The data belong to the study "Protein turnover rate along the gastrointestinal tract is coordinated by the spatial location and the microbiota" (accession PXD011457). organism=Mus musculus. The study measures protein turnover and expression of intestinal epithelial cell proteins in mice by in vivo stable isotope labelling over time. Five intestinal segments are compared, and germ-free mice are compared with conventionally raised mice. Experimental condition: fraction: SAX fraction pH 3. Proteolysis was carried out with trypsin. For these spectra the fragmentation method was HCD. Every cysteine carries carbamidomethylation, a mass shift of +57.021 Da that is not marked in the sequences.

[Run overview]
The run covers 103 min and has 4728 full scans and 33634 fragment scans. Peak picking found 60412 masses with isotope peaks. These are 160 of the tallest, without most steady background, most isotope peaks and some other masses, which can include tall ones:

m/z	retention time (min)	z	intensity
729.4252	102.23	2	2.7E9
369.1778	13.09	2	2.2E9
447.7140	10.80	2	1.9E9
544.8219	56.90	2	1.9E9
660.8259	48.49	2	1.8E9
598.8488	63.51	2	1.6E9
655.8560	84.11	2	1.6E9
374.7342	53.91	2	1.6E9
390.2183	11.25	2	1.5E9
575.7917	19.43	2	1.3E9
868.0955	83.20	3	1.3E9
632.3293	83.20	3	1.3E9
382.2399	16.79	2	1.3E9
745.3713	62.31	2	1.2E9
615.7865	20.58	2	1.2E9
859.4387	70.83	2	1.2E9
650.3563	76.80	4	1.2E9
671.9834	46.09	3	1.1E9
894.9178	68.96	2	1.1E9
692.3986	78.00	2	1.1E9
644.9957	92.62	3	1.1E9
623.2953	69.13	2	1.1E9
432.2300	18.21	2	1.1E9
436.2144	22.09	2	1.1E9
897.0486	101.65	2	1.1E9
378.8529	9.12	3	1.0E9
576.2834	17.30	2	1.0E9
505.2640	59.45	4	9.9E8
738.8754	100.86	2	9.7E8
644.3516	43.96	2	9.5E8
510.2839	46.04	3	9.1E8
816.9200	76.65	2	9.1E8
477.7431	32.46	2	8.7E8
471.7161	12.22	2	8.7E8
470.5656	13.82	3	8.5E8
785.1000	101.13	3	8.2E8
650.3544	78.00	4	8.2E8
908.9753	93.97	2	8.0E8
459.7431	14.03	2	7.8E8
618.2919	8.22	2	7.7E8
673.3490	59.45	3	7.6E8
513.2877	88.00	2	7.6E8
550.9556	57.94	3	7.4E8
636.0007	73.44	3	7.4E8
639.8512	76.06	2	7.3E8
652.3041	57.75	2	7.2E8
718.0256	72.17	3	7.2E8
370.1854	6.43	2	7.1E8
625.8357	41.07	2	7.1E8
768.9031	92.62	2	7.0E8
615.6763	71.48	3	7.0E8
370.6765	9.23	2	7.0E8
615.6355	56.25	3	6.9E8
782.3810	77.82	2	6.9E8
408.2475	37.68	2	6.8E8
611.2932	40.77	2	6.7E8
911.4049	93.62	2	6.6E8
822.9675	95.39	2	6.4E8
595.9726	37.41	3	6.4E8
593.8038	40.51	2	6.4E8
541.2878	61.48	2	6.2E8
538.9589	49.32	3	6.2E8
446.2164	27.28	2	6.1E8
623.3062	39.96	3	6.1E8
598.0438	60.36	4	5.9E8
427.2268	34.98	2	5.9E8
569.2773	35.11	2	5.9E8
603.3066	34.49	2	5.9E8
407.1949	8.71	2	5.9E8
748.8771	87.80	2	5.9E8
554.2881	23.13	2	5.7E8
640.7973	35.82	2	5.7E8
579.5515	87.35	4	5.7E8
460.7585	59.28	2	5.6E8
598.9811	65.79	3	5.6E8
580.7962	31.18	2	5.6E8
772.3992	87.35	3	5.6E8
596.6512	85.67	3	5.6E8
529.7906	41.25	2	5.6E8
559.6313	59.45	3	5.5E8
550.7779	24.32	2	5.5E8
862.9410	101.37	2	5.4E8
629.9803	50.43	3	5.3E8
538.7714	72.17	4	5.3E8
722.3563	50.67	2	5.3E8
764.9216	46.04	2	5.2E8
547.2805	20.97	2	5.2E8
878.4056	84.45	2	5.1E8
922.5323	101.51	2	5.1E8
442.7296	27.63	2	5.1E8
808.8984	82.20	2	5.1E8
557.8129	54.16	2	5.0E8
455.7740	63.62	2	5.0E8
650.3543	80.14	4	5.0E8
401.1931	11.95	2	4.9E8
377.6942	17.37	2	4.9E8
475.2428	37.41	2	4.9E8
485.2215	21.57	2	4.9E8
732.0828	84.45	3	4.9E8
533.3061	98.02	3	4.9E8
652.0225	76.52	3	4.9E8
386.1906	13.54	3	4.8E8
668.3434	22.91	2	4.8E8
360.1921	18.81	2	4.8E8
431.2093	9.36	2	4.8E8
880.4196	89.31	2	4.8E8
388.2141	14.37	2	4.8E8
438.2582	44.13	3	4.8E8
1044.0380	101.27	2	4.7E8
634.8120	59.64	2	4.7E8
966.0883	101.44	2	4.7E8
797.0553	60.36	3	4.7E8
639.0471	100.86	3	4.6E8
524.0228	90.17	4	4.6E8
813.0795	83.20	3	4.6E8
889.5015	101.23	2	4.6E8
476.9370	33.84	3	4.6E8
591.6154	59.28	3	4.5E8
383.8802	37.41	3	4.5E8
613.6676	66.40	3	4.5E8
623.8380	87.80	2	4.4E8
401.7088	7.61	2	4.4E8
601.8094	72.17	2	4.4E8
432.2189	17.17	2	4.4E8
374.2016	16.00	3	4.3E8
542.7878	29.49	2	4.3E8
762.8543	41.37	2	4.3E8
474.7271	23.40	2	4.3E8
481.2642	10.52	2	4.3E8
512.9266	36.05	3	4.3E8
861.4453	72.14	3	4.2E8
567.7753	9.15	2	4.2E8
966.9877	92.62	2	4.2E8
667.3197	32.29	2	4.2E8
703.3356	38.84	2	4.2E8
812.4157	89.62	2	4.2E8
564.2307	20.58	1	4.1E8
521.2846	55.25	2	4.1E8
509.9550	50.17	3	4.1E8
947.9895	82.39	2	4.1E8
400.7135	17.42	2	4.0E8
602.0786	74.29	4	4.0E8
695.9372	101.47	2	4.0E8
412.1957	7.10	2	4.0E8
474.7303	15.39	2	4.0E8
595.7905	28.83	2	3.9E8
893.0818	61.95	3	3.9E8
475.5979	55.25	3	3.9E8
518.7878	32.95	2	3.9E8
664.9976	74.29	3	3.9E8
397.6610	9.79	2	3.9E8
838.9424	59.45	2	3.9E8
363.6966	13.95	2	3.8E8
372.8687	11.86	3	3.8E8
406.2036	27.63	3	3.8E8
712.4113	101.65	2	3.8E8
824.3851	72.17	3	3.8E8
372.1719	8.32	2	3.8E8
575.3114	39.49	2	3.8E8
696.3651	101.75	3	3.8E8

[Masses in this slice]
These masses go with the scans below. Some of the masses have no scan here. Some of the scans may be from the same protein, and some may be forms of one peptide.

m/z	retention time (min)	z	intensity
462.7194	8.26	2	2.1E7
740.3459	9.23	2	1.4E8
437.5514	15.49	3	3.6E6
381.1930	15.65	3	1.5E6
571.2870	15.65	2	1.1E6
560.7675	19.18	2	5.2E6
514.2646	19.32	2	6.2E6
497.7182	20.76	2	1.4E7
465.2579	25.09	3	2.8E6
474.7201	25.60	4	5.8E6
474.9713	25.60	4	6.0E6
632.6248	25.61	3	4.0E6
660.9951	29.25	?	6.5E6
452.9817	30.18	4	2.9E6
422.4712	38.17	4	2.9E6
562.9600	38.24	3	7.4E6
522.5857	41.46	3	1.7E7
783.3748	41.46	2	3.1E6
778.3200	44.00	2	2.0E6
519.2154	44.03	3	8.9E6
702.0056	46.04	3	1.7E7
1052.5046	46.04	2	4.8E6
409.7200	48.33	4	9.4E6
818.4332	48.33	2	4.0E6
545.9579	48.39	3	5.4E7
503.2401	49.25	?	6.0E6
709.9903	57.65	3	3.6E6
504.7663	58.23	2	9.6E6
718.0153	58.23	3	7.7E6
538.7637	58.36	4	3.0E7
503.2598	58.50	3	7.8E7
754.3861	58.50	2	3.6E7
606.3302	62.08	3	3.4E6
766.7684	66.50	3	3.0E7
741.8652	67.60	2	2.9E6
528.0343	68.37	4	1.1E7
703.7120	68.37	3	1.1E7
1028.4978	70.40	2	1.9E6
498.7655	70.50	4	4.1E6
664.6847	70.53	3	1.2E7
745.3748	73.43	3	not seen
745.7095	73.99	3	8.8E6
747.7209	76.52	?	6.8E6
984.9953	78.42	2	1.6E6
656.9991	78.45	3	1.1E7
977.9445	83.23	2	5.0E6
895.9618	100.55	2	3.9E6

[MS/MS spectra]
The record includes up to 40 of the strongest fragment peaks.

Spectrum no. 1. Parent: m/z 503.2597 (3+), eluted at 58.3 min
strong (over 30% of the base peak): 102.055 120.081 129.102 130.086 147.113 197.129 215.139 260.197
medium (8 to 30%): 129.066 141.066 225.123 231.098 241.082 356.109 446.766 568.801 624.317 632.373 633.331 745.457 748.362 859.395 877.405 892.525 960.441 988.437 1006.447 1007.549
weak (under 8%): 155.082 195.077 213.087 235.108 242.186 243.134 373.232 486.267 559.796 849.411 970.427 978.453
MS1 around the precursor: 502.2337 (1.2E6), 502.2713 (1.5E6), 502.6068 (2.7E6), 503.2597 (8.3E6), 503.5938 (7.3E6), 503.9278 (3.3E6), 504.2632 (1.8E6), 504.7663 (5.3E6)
Assignments:
y1 +K	147.113
y2 +L	260.197
y5 +RSE	632.373
y6 +I	745.457
y6^2	373.232
y7 +F	892.525
y7^2	446.766
y8 +D	1007.549
y9^2 +E	568.801
b2 +EL	243.134
y1-H2O	129.102
y1-NH3	130.086
y2-H2O	242.186
y9-H2O^2	559.796
y10-H2O^2	624.317
b2-H2O	225.123
a1	102.055
a2	215.139
internal IRSE	486.267
Imm-F	120.081
Assignment: ELEEDFIRSELK (very high, 99%)
Source protein: Coactosin-like protein (Cotl1, Q9CQI6)

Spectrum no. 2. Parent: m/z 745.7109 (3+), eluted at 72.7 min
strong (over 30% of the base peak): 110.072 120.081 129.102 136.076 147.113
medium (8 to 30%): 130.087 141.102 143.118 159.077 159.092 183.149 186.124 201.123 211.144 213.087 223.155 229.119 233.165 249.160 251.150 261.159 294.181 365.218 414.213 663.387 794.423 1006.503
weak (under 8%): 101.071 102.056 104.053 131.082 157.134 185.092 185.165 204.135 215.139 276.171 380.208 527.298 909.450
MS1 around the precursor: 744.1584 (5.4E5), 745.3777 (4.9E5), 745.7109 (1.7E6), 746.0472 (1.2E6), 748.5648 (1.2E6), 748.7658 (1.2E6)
Assignments:
y1 +K	147.113
y2 +F	294.181
y3 +A	365.218
y7	663.387
y8 +M	794.423
y9 +D	909.450
y10 +P	1006.503
b3 +YLH	414.213
b4 +L	527.298
y1-H2O	129.102
y1-NH3	130.087
y2-H2O	276.171
a2	249.160
internal SP	185.092
internal PD	213.087
internal LH-CO	223.155
internal LF-CO	233.165
internal LH	251.150
internal LF	261.159
Imm-E	102.056
Imm-M	104.053
Imm-H	110.072
Imm-F	120.081
Imm-Y	136.076
Assignment: YLHLFKPGEGSPDMGGAIAFK (high, 90%)
Source protein: Zinc finger protein castor homolog 1 (Casz1, Q9CWL2)

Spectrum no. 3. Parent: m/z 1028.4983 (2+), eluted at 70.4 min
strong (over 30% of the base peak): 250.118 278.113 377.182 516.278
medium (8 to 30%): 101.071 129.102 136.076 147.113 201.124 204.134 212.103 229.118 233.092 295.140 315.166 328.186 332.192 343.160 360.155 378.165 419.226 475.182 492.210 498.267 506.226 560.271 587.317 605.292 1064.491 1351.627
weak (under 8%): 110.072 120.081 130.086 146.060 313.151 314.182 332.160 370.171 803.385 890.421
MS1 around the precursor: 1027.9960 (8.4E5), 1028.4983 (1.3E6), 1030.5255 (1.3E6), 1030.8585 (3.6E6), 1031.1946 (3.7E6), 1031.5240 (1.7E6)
Assignments:
y1 +K	147.113
y2 +G	204.134
y3 +Q	332.192
y4 +S	419.226
y5 +P	516.278
y6 +A	587.317
y8 +SE	803.385
y9 +S	890.421
y11 +SS	1064.491
y14 +SSL	1351.627
b2 +NY	278.113
b3 +V	377.182
b4 +D	492.210
b5 +L	605.292
y1-H2O	129.102
y1-NH3	130.086
y3-H2O	314.182
y3-NH3	315.166
y5-H2O	498.267
b3-NH3	360.155
b4-NH3	475.182
a2	250.118
internal SL	201.124
internal DL	229.118
internal PSQ-H2O	295.140
internal PSQ	313.151
internal VDL	328.186
internal PSQG	370.171
internal YVD	378.165
Imm-Q	101.071
Imm-Y	136.076
Assignment: NYVDLVSSLSSSSEAPSQGK selected as M+1 (very high, 99%)
Source protein: Enoyl-CoA delta isomerase 2 (Eci2, Q9WUR2) (or a close relative)

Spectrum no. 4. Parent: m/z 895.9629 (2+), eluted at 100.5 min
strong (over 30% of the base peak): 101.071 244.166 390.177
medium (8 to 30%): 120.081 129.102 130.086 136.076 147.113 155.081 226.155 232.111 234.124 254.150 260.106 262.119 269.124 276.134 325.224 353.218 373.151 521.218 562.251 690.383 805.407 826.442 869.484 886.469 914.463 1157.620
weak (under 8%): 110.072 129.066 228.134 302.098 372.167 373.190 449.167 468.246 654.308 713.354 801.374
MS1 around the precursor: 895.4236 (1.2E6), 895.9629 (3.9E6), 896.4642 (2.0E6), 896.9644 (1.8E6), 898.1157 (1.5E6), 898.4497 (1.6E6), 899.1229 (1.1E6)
Assignments:
y1 +K	147.113
y2 +P	244.166
y6	690.383
y7 +D	805.407
y11	1157.620
b2 +NF	262.119
b3 +Q	390.177
b4 +M	521.218
y1-H2O	129.102
y1-NH3	130.086
y2-H2O	226.155
y8-H2O	886.469
b3-H2O	372.167
b3-NH3	373.151
a2	234.124
internal PG	155.081
internal QM-CO	232.111
internal PGV	254.150
internal QM	260.106
internal FQ	276.134
internal DGE	302.098
internal PGVV	353.218
internal QMI	373.190
internal DGEF	449.167
internal PGVVD	468.246
Imm-Q	101.071
Imm-F	120.081
Assignment: NFQMIPGVVDGEFLPK (very high, 99%)
Source protein: Carboxylic ester hydrolase (Ces2g, E9PV38)

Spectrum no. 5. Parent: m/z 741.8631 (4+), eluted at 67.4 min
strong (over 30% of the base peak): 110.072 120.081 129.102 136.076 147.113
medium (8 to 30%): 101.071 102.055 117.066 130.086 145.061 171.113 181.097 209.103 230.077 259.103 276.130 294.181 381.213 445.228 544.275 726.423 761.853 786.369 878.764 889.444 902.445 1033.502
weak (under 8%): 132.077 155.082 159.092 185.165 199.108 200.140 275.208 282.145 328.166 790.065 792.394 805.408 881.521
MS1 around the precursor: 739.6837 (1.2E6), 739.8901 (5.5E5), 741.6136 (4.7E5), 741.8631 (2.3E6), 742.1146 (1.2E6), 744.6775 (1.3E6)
Assignments:
y1 +K	147.113
y2 +F	294.181
y3 +S	381.213
y4 +Y	544.275
y6 +TF	792.394
y7 +P	889.444
y7^2	445.228
y9 +GS	1033.502
y21^3	805.408
y23^3 +QY	902.445
b2 +SG	145.061
b3 +N	259.103
y1-H2O	129.102
y1-NH3	130.086
a2	117.066
internal PT-CO	171.113
internal PT-H2O	181.097
internal PT	199.108
Imm-Q	101.071
Imm-E	102.055
Imm-H	110.072
Imm-F	120.081
Imm-Y	136.076
Assignment: SGNQYMLHRVIEGTKTDGSPTFYSFK selected as M+1 (moderate, 80%) or SGNQ[Deamidated]YMLHRVIEGTKTDGSPTFYSFK (very low, 5%)
A deamidated peptide is hard to tell from a heavier isotope of the unmodified one.
Source protein: Kininogen-1 (Kng1, O08677)

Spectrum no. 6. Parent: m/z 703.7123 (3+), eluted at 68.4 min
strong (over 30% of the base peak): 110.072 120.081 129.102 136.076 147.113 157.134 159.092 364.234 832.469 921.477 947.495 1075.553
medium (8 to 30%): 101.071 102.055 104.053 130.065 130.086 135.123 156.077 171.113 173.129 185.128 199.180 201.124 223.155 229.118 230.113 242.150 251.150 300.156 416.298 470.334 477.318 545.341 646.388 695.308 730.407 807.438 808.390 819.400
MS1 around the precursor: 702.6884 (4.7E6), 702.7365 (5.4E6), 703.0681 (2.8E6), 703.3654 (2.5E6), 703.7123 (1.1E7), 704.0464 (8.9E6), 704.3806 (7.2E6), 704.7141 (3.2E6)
Assignments:
y1 +K	147.113
y3 +IR	416.298
y4 +E	545.341
y5 +T	646.388
y6 +W	832.469
y7 +D	947.495
y8 +Q	1075.553
b3 +LLH	364.234
b4 +I	477.318
b7 +TDN	807.438
b8 +N	921.477
y1-H2O	129.102
y1-NH3	130.086
y13-NH3^2	808.390
a2	199.180
internal LH-CO	223.155
internal LQ	242.150
internal LH	251.150
Imm-Q	101.071
Imm-E	102.055
Imm-H	110.072
Imm-W	159.092
Assignment: LLHITDNNLQDWTEIRK (high, 90%)
Source protein: Tubulin-specific chaperone cofactor E-like protein (Tbcel, Q8C5W3)

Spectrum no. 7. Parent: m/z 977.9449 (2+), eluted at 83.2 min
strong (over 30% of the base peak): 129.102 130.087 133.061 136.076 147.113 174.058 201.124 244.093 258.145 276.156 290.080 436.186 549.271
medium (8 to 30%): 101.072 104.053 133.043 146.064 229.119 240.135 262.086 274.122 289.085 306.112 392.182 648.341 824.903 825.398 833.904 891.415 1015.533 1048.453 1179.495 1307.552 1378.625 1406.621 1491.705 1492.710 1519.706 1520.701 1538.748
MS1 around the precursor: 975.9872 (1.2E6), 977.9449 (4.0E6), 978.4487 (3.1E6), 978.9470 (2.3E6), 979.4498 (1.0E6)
Assignments:
y1 +K	147.113
y2 +E	276.156
y3 +C	436.186
y4 +L	549.271
y5 +V	648.341
y13	1538.748
y14^2 +Q	833.904
y15^2 +D	891.415
b1 +[Acetyl]-M	174.058
b2 +D	289.085
b9	1048.453
b10 +M	1179.495
b11 +Q	1307.552
b12 +V	1406.621
b13 +L	1519.706
y1-H2O	129.102
y1-NH3	130.087
y2-H2O	258.145
y14-H2O^2	824.903
y14-NH3^2	825.398
a1	146.064
a12	1378.625
a13	1491.705
internal DQ	244.093
internal CE-CO	262.086
internal LC	274.122
internal CE	290.080
Imm-Q	101.072
Imm-M	104.053
Imm-C(cam)	133.043
a13 13C	1492.710
b13 13C	1520.701
Assignment: [Acetyl]-MDQPSGRSFMQVLCEK (very high, 99%)
Source protein: Tubulin-specific chaperone cofactor E-like protein (Tbcel, Q8C5W3)

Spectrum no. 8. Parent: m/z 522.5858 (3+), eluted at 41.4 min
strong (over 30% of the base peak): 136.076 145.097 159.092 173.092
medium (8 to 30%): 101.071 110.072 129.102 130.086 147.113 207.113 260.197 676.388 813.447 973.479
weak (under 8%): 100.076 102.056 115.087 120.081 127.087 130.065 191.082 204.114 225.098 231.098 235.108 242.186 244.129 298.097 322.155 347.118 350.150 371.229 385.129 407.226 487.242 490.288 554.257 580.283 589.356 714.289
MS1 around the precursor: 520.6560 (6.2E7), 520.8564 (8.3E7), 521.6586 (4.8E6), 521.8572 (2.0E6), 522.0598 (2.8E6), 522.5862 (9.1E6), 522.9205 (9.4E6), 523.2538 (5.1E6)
Assignments:
y1 +K	147.113
y2 +L	260.197
y4 +TE	490.288
y5 +V	589.356
y6 +S	676.388
y7 +H	813.447
y7^2	407.226
y8 +C	973.479
y8^2	487.242
y9^2 +W	580.283
b2 +TA	173.092
b3 +A	244.129
y1-H2O	129.102
y1-NH3	130.086
y2-H2O	242.186
y3-H2O	371.229
a2	145.097
internal AY-CO	207.113
internal HS	225.098
internal TE	231.098
internal AY	235.108
internal CH	298.097
internal YW-CO	322.155
internal WC	347.118
internal YW	350.150
internal CHS	385.129
Imm-E	102.056
Imm-H	110.072
Imm-Y	136.076
Imm-W	159.092
Assignment: TAAYWCHSVTELK (very high, 99%)
Source protein: Dihydropyrimidine dehydrogenase [NADP(+)] (Dpyd, Q8CHR6)

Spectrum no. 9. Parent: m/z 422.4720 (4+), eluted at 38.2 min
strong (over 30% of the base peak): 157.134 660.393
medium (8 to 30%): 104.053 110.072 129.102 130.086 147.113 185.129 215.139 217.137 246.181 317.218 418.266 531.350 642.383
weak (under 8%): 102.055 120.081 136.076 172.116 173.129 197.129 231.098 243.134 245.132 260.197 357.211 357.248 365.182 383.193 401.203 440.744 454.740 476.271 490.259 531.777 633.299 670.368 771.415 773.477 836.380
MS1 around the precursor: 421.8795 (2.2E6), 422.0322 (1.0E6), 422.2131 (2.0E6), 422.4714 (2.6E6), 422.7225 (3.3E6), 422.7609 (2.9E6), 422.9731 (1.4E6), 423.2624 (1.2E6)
Assignments:
y1 +K	147.113
y2 +V	246.181
y4 +TE	476.271
b6	771.415
b7^2 +H	454.740
b8^2 +A	490.259
y1-H2O	129.102
y1-NH3	130.086
y3-H2O	357.211
b9-H2O^2	531.777
a2	173.129
Imm-E	102.055
Imm-M	104.053
Imm-H	110.072
Assignment: TVRLWDHATMTEVK (high, 90%)
Source protein: Serine-threonine kinase receptor-associated protein (Strap, Q9Z1Z2)
Looks chimeric with: ALELTGLK, 2+, precursor 422.76. Ions: b2 185.129, y2 260.197, y3 317.218, y4 418.266, y5 531.350, y6 660.393, y7 773.477

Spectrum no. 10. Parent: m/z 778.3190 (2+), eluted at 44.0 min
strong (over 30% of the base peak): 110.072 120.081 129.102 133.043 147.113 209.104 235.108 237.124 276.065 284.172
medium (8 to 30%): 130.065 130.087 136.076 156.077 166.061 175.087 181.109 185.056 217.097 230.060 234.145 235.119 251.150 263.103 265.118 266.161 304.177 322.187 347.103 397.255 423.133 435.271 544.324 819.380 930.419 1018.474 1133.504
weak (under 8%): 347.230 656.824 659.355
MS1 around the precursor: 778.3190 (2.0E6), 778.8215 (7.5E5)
Assignments:
y1 +K	147.113
y2 +H	284.172
y3 +L	397.255
y4 +F	544.324
y5 +D	659.355
y6 +C	819.380
y8 +AQ	1018.474
y9 +D	1133.504
b2 +DF	263.103
b3 +C	423.133
y1-H2O	129.102
y1-NH3	130.087
y2-H2O	266.161
y7-NH3	930.419
a2	235.108
internal LH	251.150
internal CD	276.065
internal CDA	347.103
Imm-H	110.072
Imm-F	120.081
Imm-C(cam)	133.043
Assignment: DFCDAQCDFLHK (very high, 99%)
Source protein: Zinc finger protein castor homolog 1 (Casz1, Q9CWL2)

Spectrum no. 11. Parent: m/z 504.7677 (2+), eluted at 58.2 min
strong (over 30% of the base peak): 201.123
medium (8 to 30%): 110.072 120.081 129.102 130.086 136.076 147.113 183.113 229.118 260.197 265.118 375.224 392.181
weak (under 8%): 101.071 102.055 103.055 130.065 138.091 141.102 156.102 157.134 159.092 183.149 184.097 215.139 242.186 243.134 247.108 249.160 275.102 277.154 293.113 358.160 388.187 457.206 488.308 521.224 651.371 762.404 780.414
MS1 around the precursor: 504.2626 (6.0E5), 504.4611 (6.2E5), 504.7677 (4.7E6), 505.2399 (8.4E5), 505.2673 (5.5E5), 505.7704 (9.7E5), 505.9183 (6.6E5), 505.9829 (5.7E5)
Assignments:
y1 +K	147.113
y2 +L	260.197
y3 +D	375.224
y4 +L	488.308
y5 +Y	651.371
y6 +E	780.414
b2 +DL	229.118
b3 +E	358.160
b4 +Y	521.224
y1-H2O	129.102
y1-NH3	130.086
y2-H2O	242.186
y6-H2O	762.404
a2	201.123
internal LE-CO	215.139
internal LE	243.134
internal YL-CO	249.160
internal EY-CO	265.118
internal EY-H2O	275.102
internal YL	277.154
internal EY	293.113
internal YLD	392.181
Imm-E	102.055
Imm-Y	136.076
Assignment: DLEYLDLK (very high, 99%)
Source protein: Pleckstrin homology domain-containing family A member 7 (Plekha7, Q3UIL6)

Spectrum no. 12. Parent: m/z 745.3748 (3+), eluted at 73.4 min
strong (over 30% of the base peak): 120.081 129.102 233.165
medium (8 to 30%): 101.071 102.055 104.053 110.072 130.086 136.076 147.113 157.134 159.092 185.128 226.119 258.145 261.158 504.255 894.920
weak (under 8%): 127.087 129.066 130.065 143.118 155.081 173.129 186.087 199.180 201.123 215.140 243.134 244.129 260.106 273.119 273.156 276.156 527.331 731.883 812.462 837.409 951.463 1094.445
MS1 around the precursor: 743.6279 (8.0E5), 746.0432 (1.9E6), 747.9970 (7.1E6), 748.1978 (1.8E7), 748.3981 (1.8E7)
Assignments: no ion series assigned
Assignment: no confident match

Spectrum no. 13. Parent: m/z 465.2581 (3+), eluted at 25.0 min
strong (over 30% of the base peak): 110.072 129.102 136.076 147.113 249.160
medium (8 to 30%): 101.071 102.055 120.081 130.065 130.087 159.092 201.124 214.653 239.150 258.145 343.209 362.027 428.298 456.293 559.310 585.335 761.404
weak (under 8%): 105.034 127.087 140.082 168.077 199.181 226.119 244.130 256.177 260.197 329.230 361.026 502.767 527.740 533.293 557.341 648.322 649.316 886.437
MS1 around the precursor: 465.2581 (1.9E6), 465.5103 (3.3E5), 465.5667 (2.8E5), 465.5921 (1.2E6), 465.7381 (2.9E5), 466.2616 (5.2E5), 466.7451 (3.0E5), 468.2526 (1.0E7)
Assignments:
y1 +K	147.113
y4 +KEE	533.293
y5 +D	648.322
y6 +I	761.404
y8^2 +DK	502.767
y9^2 +L	559.310
y1-H2O	129.102
y1-NH3	130.087
y2-H2O	258.145
a2	249.160
internal DK	244.130
Imm-E	102.055
Imm-Y	136.076
Assignment: YILDKIDKEEK (very high, 99%)
Source protein: Bromodomain PHD finger transcription factor (Bptf, A2A654)

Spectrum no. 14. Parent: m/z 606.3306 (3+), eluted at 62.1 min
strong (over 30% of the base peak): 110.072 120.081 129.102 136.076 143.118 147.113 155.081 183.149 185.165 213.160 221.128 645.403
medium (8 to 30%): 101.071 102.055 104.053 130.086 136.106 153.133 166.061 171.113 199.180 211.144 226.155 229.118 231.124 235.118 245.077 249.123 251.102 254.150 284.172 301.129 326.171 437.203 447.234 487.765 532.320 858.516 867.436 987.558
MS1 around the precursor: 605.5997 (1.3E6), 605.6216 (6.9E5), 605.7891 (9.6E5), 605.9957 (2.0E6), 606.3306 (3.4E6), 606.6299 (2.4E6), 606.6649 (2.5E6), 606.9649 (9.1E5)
Assignments:
y1 +K	147.113
y4 +TQR	532.320
y5 +I	645.403
y7 +NV	858.516
y8 +E	987.558
b2 +LV	213.160
y1-H2O	129.102
y1-NH3	130.086
a2	185.165
internal VEP	326.171
Imm-Q	101.071
Imm-E	102.055
Imm-Y	136.076
Assignment: LVEPLDYENVITQRK (high, 90%)
Source protein: Dedicator of cytokinesis protein 11 (Dock11, A2AF47)

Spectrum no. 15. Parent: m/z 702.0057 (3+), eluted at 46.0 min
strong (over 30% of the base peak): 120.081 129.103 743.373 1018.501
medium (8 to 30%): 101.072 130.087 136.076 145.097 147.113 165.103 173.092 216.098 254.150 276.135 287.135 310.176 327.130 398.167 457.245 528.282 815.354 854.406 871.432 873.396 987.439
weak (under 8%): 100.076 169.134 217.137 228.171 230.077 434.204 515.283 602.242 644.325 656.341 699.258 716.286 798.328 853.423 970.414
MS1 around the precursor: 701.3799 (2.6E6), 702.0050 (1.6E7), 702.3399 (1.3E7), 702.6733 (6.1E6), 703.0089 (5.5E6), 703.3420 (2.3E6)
Assignments:
y1 +K	147.113
y2 +Y	310.176
y3 +F	457.245
y4 +A	528.282
y5 +Q	656.341
y6 +S	743.373
y7 +Q	871.432
y8 +F	1018.501
b2 +AT	173.092
b5 +VKD	515.283
b6 +E	644.325
b8 +ND	873.396
b9 +N	987.439
y1-H2O	129.103
y1-NH3	130.087
y7-H2O	853.423
y7-NH3	854.406
b3-H2O	254.150
b9-NH3	970.414
a2	145.097
internal QS	216.098
internal VK	228.171
internal ND	230.077
internal FQ	276.135
internal SQA	287.135
internal SQAF	434.204
Imm-Q	101.072
Imm-F	120.081
Imm-Y	136.076
Assignment: ATVKDENDNVFQSQAFYK (very high, 99%)
Source protein: Acyl-coenzyme A amino acid N-acyltransferase 1 (Acnat1, A2AKK5) (or a close relative)

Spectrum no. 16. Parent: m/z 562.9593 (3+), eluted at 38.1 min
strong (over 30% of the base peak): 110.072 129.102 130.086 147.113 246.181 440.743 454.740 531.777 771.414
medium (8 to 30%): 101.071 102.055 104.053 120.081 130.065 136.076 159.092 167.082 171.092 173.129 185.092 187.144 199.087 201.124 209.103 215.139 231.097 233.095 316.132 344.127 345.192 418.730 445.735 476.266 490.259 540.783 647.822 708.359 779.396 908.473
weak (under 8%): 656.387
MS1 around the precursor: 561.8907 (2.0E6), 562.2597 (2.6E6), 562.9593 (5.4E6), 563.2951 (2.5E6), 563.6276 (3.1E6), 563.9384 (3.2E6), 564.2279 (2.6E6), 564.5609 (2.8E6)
Same neutral mass as scan 9, at another charge and at about the same time. Shared peaks include that scan's b6, b7^2, b8^2, y1, y2 and y4.
Assignments:
y1 +K	147.113
y2 +V	246.181
y4 +TE	476.266
y6 +TM	708.359
y7 +A	779.396
b2 +TV	201.124
b5 +RLW	656.387
b6 +D	771.414
b7 +H	908.473
b7^2	454.740
b8^2 +A	490.259
b9^2 +T	540.783
y1-H2O	129.102
y1-NH3	130.086
b7-H2O^2	445.735
b9-H2O^2	531.777
b11-H2O^2	647.822
a2	173.129
internal HA	209.103
internal TE	231.097
internal TM	233.095
Imm-E	102.055
Imm-M	104.053
Imm-H	110.072
Imm-W	159.092
Assignment: TVRLWDHATMTEVK (very high, 99%)
Source protein: Serine-threonine kinase receptor-associated protein (Strap, Q9Z1Z2)

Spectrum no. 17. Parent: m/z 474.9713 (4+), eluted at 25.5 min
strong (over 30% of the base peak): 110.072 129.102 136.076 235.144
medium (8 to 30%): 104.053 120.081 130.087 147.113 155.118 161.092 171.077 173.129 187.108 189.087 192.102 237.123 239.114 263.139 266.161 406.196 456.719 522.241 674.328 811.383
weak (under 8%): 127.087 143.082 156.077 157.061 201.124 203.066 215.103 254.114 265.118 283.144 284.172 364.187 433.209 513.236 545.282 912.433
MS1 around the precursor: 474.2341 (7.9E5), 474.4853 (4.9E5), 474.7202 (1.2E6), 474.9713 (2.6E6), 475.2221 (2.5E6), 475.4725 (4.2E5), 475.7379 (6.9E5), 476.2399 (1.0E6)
Assignments:
y1 +K	147.113
y2 +H	284.172
y4 +NF	545.282
y5 +E	674.328
y6 +H	811.383
y6^2	406.196
y7 +T	912.433
y7^2	456.719
y8^2 +M	522.241
b2 +VY	263.139
b3 +T	364.187
y1-H2O	129.102
y1-NH3	130.087
y2-H2O	266.161
y8-H2O^2	513.236
b4-H2O	433.209
a2	235.144
internal TS-CO	161.092
internal TS-H2O	171.077
internal DV-CO	187.108
internal TS	189.087
internal SD	203.066
internal DV	215.103
internal YT-CO	237.123
internal TH	239.114
internal YT	265.118
Imm-M	104.053
Imm-H	110.072
Imm-F	120.081
Imm-Y	136.076
Assignment: VYTSTSDVMTHENFHK selected as M+1 (very high, 99%)
Source protein: Zinc finger protein castor homolog 1 (Casz1, Q9CWL2)

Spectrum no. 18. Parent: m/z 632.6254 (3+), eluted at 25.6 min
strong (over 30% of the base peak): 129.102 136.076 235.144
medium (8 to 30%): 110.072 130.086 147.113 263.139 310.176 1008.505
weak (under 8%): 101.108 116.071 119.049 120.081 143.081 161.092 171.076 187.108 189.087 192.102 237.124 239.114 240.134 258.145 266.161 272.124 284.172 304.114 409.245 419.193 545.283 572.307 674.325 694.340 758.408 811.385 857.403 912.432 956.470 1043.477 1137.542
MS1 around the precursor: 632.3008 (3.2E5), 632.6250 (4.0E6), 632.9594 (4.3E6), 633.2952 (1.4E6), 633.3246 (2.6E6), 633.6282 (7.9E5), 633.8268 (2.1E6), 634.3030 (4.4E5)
Assignments:
y1 +K	147.113
y2 +H	284.172
y4 +NF	545.283
y5 +E	674.325
y6 +H	811.385
y7 +T	912.432
y8 +M	1043.477
b2 +VY	263.139
y1-H2O	129.102
y1-NH3	130.086
y2-H2O	266.161
a2	235.144
internal TS-CO	161.092
internal TS-H2O	171.076
internal TS	189.087
internal TH	239.114
internal TSD	304.114
Imm-K	101.108
Imm-H	110.072
Imm-F	120.081
Imm-Y	136.076
Assignment: VYTSTSDVMTHENFHK (very high, 99%)
Source protein: Zinc finger protein castor homolog 1 (Casz1, Q9CWL2)
Looks chimeric with: KESYSVYVYK, 2+, precursor 633.33. Ions: b2 258.145, y2 310.176, y3 409.245, y4 572.307, b6 694.340, y6 758.408, b7 857.403, b8 956.470, y8 1008.505, y9 1137.542

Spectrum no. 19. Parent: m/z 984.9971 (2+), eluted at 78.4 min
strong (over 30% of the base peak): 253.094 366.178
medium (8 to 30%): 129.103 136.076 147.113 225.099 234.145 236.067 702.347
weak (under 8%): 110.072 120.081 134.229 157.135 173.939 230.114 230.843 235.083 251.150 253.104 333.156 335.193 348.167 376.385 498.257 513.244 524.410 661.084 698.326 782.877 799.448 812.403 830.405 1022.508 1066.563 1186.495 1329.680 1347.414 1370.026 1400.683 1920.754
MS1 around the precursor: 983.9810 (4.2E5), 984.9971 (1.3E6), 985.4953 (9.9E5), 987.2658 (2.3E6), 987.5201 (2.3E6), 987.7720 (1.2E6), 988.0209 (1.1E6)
Assignments:
y1 +K	147.113
y2 +S	234.145
y3 +T	335.193
y4 +Y	498.257
y6 +GF	702.347
y7 +Q	830.405
b2 +DH	253.094
b3 +I	366.178
b4 +F	513.244
b6 +QG	698.326
y1-H2O	129.103
y7-H2O	812.403
b2-H2O	235.083
b3-H2O	348.167
b9-H2O	1022.508
a2	225.099
internal TQ	230.114
internal HI	251.150
internal FQG	333.156
Imm-H	110.072
Imm-F	120.081
Imm-Y	136.076
Assignment: DHIFQGLTQVQGFYTSK (very high, 99%)
Source protein: Dihydropyrimidine dehydrogenase [NADP(+)] (Dpyd, Q8CHR6)

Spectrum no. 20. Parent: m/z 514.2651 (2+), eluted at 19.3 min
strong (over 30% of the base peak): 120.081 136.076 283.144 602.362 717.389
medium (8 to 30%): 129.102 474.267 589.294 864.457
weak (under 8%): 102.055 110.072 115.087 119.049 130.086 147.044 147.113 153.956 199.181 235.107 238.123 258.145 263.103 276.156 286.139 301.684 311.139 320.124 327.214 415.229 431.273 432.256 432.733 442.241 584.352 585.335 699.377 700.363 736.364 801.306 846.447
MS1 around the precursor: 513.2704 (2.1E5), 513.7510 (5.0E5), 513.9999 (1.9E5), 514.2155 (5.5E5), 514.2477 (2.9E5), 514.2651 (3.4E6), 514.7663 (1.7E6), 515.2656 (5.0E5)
Assignments:
y1 +K	147.113
y2 +E	276.156
y3 +R	432.256
y5 +GL	602.362
y5^2	301.684
y6 +D	717.389
y7 +F	864.457
y7^2	432.733
b2 +YF	311.139
y1-H2O	129.102
y1-NH3	130.086
y2-H2O	258.145
y3-NH3	415.229
y5-H2O	584.352
y5-NH3	585.335
y6-H2O	699.377
y6-NH3	700.363
y7-H2O	846.447
a2	283.144
internal FD-CO	235.107
internal FD	263.103
internal DGL	286.139
internal FDG	320.124
internal GLR	327.214
internal DGLR	442.241
Imm-E	102.055
Imm-F	120.081
Imm-Y	136.076
Assignment: YFDGLREK (very high, 99%)
Source protein: Retinol dehydrogenase 13 (Rdh13, Q8CEE7)

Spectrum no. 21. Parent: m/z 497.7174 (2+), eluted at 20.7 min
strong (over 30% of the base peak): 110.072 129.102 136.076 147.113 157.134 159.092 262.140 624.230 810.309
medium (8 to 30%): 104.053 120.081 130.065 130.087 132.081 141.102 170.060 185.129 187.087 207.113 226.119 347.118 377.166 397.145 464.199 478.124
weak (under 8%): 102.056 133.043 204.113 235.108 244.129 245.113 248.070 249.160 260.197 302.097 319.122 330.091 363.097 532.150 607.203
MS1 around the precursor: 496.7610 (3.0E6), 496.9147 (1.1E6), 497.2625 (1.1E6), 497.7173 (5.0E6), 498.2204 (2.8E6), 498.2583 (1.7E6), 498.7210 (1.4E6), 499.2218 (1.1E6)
Assignments:
y1 +K	147.113
y2 +D	262.140
y3 +D	377.166
y4 +S	464.199
y5 +C	624.230
y6 +W	810.309
b2 +AL	185.129
y1-H2O	129.102
y1-NH3	130.087
y2-H2O	244.129
y2-NH3	245.113
y5-NH3	607.203
y6-NH3^2	397.145
a2	157.134
internal CS	248.070
internal WC-CO	319.122
internal WC	347.118
internal CSD	363.097
internal CSDD	478.124
Imm-C(cam)	133.043
Imm-W	159.092
Assignment: ALWCSDDK (very high, 99%)
Source protein: Serine-threonine kinase receptor-associated protein (Strap, Q9Z1Z2)

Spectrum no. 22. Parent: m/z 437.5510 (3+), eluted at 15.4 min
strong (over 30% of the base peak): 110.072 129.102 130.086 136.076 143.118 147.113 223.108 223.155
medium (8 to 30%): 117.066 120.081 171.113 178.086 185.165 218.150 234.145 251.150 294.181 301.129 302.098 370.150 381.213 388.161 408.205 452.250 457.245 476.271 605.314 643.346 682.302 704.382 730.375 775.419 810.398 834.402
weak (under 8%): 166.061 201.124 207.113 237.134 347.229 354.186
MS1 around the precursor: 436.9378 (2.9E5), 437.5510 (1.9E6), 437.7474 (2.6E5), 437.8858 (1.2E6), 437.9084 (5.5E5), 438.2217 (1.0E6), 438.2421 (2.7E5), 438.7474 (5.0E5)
Assignments:
y1 +K	147.113
y2 +A	218.150
y3 +Y	381.213
y4 +A	452.250
y6 +DD	682.302
y7 +K	810.398
y9^3 +HI	354.186
b3 +SYH	388.161
y1-H2O	129.102
y1-NH3	130.086
y2-NH3	201.124
b3-H2O	370.150
a2	223.108
internal HI-CO	223.155
internal HI	251.150
internal YH	301.129
internal DDA	302.098
Imm-H	110.072
Imm-Y	136.076
Assignment: SYHIKDDAYAK (very high, 99%)
Source protein: Zinc finger protein castor homolog 1 (Casz1, Q9CWL2)

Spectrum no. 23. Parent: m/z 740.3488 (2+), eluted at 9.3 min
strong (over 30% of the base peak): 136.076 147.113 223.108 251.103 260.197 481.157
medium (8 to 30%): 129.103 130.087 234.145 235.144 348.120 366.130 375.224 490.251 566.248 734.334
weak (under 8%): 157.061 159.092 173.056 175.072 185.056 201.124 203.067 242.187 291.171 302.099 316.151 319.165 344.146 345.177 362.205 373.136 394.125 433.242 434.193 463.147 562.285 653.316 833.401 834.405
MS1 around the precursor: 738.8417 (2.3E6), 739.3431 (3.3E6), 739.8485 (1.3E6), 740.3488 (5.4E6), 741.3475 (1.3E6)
Assignments: no ion series assigned
Assignment: none found

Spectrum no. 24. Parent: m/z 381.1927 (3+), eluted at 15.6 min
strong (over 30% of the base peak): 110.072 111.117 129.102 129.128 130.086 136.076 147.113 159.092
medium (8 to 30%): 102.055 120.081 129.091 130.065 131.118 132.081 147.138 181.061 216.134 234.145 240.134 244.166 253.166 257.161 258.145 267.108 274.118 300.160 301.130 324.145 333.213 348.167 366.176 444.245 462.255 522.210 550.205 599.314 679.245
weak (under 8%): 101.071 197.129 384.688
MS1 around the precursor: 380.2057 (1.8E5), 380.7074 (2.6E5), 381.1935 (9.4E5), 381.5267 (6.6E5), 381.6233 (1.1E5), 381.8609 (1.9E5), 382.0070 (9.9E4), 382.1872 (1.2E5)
Assignments:
y1 +K	147.113
y2 +S	234.145
y3 +V	333.213
y4 +E	462.255
y5 +H	599.314
y5^2	300.160
y1-H2O	129.102
y1-NH3	130.086
y2-H2O	216.134
y4-H2O	444.245
y6-NH3^2	384.688
internal HEV-H2O	348.167
internal HEV	366.176
Imm-Q	101.071
Imm-E	102.055
Imm-H	110.072
Imm-W	159.092
Assignment: LQDWHEVSK (very high, 99%)
Source protein: Tubulin-specific chaperone cofactor E-like protein (Tbcel, Q8C5W3)

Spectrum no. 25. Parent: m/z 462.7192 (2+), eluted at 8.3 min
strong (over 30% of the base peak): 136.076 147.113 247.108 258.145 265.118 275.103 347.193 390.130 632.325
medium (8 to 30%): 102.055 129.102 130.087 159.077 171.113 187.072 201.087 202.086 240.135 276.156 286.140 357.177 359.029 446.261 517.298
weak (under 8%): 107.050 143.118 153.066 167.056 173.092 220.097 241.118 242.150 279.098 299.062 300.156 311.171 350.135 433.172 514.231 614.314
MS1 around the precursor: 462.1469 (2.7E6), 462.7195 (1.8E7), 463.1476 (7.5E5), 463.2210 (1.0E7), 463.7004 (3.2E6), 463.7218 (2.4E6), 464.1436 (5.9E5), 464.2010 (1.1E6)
Assignments:
y1 +K	147.113
y2 +E	276.156
y3 +A	347.193
y4 +V	446.261
y5 +A	517.298
y6 +D	632.325
y1-H2O	129.102
y1-NH3	130.087
y2-H2O	258.145
y6-H2O	614.314
b2-H2O	275.103
b3-H2O	390.130
a1	102.055
a2	265.118
internal AV-CO	143.118
internal DA-CO	159.077
internal AV	171.113
internal AE-CO	173.092
internal DA	187.072
internal AE	201.087
internal AVA	242.150
internal YD	279.098
internal DAV	286.140
internal VAE	300.156
internal YDA	350.135
internal DAVA	357.177
Imm-Y	136.076
Assignment: EYDAVAEK (very high, 99%)
Source protein: Structural maintenance of chromosomes protein 4 (Smc4, Q8CG47)

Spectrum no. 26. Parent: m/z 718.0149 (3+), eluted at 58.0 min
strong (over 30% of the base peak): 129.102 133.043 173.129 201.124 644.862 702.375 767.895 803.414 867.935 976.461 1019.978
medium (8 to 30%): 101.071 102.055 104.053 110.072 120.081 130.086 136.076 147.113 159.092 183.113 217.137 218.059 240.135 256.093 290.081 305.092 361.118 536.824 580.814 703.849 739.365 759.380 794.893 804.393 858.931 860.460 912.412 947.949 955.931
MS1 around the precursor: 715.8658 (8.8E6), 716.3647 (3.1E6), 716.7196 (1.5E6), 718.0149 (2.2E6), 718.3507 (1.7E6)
Assignments:
y1 +K	147.113
y9^2	536.824
y11^2 +SE	644.862
y12^2 +D	702.375
y13^2 +M	767.895
y14^2 +A	803.414
y15^2 +E	867.935
y16^2 +C	947.949
y17^2 +G	976.461
y18^2 +S	1019.978
b2 +LS	201.124
y1-H2O	129.102
y1-NH3	130.086
y13-NH3^2	759.380
y14-NH3^2	794.893
y15-H2O^2	858.931
b2-H2O	183.113
b3-H2O	240.135
a2	173.129
internal GC	218.059
internal CE	290.081
internal SGC	305.092
internal CEA	361.118
Imm-E	102.055
Imm-M	104.053
Imm-C(cam)	133.043
Assignment: LSGCEAMDSEALVRCLRGK (very high, 99%)
Source protein: Carboxylic ester hydrolase (Ces2g, E9PV38)

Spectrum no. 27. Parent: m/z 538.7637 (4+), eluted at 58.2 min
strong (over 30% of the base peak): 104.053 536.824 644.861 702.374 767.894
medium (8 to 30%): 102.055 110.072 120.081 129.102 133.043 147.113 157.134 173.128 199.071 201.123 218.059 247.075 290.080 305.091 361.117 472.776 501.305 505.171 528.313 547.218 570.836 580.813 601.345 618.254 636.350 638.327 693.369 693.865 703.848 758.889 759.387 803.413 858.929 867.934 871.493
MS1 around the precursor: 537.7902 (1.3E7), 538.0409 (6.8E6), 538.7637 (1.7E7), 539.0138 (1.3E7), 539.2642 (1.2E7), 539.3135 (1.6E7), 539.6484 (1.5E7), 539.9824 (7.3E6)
Same neutral mass as scan 26, in a different charge state and at about the same time. The peaks in common include scan 26's b2, y1, y9^2, y11^2, y12^2, y13^2, y14^2 and y15^2.
Assignments:
y1 +K	147.113
y8^2	501.305
y9^2 +A	536.824
y10^2 +E	601.345
y11^2 +S	644.861
y12^2 +D	702.374
y13^2 +M	767.894
y14^2 +A	803.413
y15^2 +E	867.934
b2 +LS	201.123
b5 +GCE	547.218
b6 +A	618.254
y1-H2O	129.102
y7-NH3	871.493
y9-NH3^2	528.313
y11-NH3^2	636.350
y12-H2O^2	693.369
y12-NH3^2	693.865
y13-H2O^2	758.889
y13-NH3^2	759.387
y15-H2O^2	858.929
a2	173.128
internal GC	218.059
internal MD	247.075
internal CE	290.080
internal SGC	305.091
internal CEA	361.117
Imm-E	102.055
Imm-M	104.053
Imm-C(cam)	133.043
Assignment: LSGCEAMDSEALVRCLRGK (very high, 99%)
Source protein: Carboxylic ester hydrolase (Ces2g, E9PV38)

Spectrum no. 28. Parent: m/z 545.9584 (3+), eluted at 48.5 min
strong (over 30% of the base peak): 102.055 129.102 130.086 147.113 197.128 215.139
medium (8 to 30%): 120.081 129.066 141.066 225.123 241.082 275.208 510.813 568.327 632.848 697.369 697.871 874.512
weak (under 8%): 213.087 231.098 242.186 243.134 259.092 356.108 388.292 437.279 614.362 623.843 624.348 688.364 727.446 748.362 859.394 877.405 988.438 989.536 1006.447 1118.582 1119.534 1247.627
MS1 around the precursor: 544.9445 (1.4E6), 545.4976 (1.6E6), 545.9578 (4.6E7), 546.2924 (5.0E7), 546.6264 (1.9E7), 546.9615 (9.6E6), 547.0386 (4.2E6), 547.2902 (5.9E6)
Against scan 1, the neutral mass is about 128.10 Da heavier. Recurring here: that scan's b2 and y1. Moved by the same mass, divided by the ion's charge: scan 1's y2 to 388.292 (y3 here), y6^2 to 437.279 (y7^2 here), y7^2 to 510.813 (y8^2 here), y9^2 to 632.848 (y10^2 here).
Assignments:
y1 +K	147.113
y2 +K	275.208
y3 +L	388.292
y7^2	437.279
y8^2 +F	510.813
y9^2 +D	568.327
y10^2 +E	632.848
y11^2 +E	697.369
b2 +EL	243.134
b9	1119.534
y1-H2O	129.102
y1-NH3	130.086
y10-H2O^2	623.843
y11-H2O^2	688.364
b2-H2O	225.123
a1	102.055
a2	215.139
internal EE-CO	231.098
internal EE-H2O	241.082
internal LK	242.186
internal EE	259.092
Imm-F	120.081
y10-H2O^2 13C	624.348
y11^2 13C	697.871
Assignment: ELEEDFIRSELKK (very high, 99%)
Source protein: Coactosin-like protein (Cotl1, Q9CQI6)

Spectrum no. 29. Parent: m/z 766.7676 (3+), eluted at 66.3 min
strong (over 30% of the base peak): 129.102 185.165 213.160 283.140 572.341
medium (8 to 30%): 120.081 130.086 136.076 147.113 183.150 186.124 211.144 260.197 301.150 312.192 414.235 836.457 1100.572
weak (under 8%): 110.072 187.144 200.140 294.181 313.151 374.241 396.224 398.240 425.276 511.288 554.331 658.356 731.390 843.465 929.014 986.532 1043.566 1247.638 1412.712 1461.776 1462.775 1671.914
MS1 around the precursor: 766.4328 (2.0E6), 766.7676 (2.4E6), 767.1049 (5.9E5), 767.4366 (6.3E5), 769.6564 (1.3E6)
Assignments: no ion series assigned
Assignment: not identified

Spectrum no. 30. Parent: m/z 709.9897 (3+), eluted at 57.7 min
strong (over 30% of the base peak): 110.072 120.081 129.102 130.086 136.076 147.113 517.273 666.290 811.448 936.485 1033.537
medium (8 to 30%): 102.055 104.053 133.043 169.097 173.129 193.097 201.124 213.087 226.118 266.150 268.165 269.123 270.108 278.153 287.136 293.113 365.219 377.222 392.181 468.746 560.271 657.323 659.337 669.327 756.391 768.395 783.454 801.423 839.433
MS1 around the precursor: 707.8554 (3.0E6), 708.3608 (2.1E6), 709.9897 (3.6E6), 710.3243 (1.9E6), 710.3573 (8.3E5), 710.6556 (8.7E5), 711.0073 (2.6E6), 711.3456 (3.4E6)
Assignments:
y1 +K	147.113
y2 +M	278.153
y3 +V	377.222
y5 +YE	669.327
y6 +V	768.395
y7 +A	839.433
y8 +P	936.485
y8^2	468.746
y9 +P	1033.537
y9^2	517.273
b6	666.290
y1-H2O	129.102
y1-NH3	130.086
a2	193.097
internal AP	169.097
internal PD	213.087
internal PPA	266.150
internal PAV	268.165
internal PDG	270.108
internal YE	293.113
internal PPAV	365.219
internal VYE	392.181
internal PAVYE	560.271
internal PPAVYE	657.323
internal PAVYEV	659.337
Imm-E	102.055
Imm-M	104.053
Imm-C(cam)	133.043
Imm-Y	136.076
Assignment: GYKMDAPDGCPPAVYEVMK (very high, 99%)
Source protein: Tyrosine-protein kinase CSK (Csk, P41241)

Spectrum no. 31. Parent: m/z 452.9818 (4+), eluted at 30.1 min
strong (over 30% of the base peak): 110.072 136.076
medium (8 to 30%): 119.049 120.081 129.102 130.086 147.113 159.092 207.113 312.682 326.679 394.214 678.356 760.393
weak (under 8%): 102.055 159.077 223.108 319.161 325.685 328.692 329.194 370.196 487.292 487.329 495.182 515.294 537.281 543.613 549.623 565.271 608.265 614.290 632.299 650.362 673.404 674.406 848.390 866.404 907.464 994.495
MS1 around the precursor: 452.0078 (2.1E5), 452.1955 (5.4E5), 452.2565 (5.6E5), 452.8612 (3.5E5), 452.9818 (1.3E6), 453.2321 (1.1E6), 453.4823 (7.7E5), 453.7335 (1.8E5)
Assignments:
y1 +K	147.113
y3 +GD	319.161
y7	760.393
y8 +F	907.464
y9 +S	994.495
b5	565.271
b6 +L	678.356
y1-H2O	129.102
y1-NH3	130.086
a2	223.108
a5	537.281
a6	650.362
Imm-H	110.072
Imm-F	120.081
Imm-Y	136.076
Assignment: YSSRALHSFGIRDGDK (high, 90%)
Source protein: Tubulin-specific chaperone cofactor E-like protein (Tbcel, Q8C5W3)

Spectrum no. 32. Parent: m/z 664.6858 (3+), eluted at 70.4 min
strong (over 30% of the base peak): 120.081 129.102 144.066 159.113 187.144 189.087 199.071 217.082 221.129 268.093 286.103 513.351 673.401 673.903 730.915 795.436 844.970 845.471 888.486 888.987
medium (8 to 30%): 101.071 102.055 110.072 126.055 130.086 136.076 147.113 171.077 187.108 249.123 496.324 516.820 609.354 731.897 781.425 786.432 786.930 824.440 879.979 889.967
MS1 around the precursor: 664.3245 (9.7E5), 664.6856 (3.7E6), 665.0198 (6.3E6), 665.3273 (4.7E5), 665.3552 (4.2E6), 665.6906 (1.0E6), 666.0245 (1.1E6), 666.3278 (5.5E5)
Assignments:
y1 +K	147.113
y4 +PRL	513.351
y8^2	516.820
y11^2 +ALE	673.401
y12^2 +D	730.915
y13^2 +E	795.436
y14^2 +V	844.970
y15^2 +S	888.486
b2 +DT	217.082
y1-H2O	129.102
y1-NH3	130.086
y4-NH3	496.324
y13-H2O^2	786.432
y13-NH3^2	786.930
y15-NH3^2	879.979
b2-H2O	199.071
b3-H2O	286.103
a2	189.087
internal SV-CO	159.113
internal SV	187.108
Imm-E	102.055
Imm-Y	136.076
y11^2 13C	673.903
y14^2 13C	845.471
y15^2 13C	888.987
Assignment: DTSVEDALERTYVPRLK (very high, 99%)
Source protein: Large ribosomal subunit protein uL24m (Mrpl24, Q9CQ06)

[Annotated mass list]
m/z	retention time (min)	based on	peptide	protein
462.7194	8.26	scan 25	EYDAVAEK	Smc4
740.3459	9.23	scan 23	unknown	-
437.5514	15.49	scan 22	SYHIKDDAYAK	Casz1
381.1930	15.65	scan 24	LQDWHEVSK	Tbcel
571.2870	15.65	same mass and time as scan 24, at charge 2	LQDWHEVSK	Tbcel
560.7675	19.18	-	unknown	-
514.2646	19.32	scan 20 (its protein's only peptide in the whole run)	YFDGLREK	Rdh13 (rests on one peptide)
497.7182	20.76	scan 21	ALWCSDDK	Strap
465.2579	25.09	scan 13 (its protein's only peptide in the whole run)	YILDKIDKEEK	Bptf (rests on one peptide)
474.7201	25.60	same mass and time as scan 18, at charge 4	VYTSTSDVMTHENFHK	Casz1
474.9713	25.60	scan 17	VYTSTSDVMTHENFHK selected as M+1	Casz1
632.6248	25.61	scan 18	VYTSTSDVMTHENFHK	Casz1
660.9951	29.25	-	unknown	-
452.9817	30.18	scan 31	YSSRALHSFGIRDGDK	Tbcel
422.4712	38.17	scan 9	TVRLWDHATMTEVK	Strap
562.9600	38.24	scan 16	TVRLWDHATMTEVK	Strap
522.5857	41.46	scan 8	TAAYWCHSVTELK	Dpyd
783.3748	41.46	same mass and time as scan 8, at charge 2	TAAYWCHSVTELK	Dpyd
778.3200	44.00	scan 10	DFCDAQCDFLHK	Casz1
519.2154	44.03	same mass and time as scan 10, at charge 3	DFCDAQCDFLHK	Casz1
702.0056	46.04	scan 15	ATVKDENDNVFQSQAFYK	Acnat1 (or a close relative)
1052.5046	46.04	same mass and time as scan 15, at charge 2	ATVKDENDNVFQSQAFYK	Acnat1 (or a close relative)
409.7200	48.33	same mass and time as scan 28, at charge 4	ELEEDFIRSELKK	Cotl1
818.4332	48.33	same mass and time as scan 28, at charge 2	ELEEDFIRSELKK	Cotl1
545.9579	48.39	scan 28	ELEEDFIRSELKK	Cotl1
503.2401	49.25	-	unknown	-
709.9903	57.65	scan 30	GYKMDAPDGCPPAVYEVMK	Csk
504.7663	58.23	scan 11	DLEYLDLK	Plekha7
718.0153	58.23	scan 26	LSGCEAMDSEALVRCLRGK	Ces2g
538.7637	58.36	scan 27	LSGCEAMDSEALVRCLRGK	Ces2g
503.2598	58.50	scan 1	ELEEDFIRSELK	Cotl1
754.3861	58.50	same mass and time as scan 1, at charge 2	ELEEDFIRSELK	Cotl1
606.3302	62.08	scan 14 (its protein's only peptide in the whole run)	LVEPLDYENVITQRK	Dock11 (rests on one peptide)
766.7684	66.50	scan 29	unknown	-
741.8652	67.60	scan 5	SGNQYMLHRVIEGTKTDGSPTFYSFK selected as M+1 (uncertain)	Kng1
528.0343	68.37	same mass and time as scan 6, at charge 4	LLHITDNNLQDWTEIRK	Tbcel
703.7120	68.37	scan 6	LLHITDNNLQDWTEIRK	Tbcel
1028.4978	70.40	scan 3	NYVDLVSSLSSSSEAPSQGK selected as M+1	Eci2 (or a close relative)
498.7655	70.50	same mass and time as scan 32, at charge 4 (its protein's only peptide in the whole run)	DTSVEDALERTYVPRLK	Mrpl24 (rests on one peptide)
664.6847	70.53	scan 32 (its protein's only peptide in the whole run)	DTSVEDALERTYVPRLK	Mrpl24 (rests on one peptide)
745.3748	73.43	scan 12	unknown	-
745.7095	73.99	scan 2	YLHLFKPGEGSPDMGGAIAFK	Casz1
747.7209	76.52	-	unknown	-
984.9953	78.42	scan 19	DHIFQGLTQVQGFYTSK	Dpyd
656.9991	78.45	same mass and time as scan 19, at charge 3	DHIFQGLTQVQGFYTSK	Dpyd
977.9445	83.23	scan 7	[Acetyl]-MDQPSGRSFMQVLCEK	Tbcel
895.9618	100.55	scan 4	NFQMIPGVVDGEFLPK	Ces2g

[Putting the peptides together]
- Scans 1 and 28: 2 peptides of Coactosin-like protein (Cotl1, Q9CQI6). These scans cover residues 119-131 of its 142 residues.
- Scans 2, 10, 17, 18 and 22: 4 peptides of Zinc finger protein castor homolog 1 (Casz1, Q9CWL2). These scans cover residues 345-365, 560-575, 631-641 and 1017-1028 of its 1761 residues.
- Scans 4, 26 and 27: 2 peptides of Carboxylic ester hydrolase (Ces2g, E9PV38). These scans cover residues 278-296 and 307-322 of its 560 residues.
- Scans 6, 7, 24 and 31: 4 peptides of Tubulin-specific chaperone cofactor E-like protein (Tbcel, Q8C5W3). These scans cover residues 1-16, 86-94, 178-194 and 401-416 of its 424 residues.
- Scans 8 and 19: 2 peptides of Dihydropyrimidine dehydrogenase [NADP(+)] (Dpyd, Q8CHR6). These scans cover residues 291-307 and 617-629 of its 1025 residues.
- Scans 9, 16 and 21: 2 peptides of Serine-threonine kinase receptor-associated protein (Strap, Q9Z1Z2). These scans cover residues 149-156 and 165-178 of its 350 residues.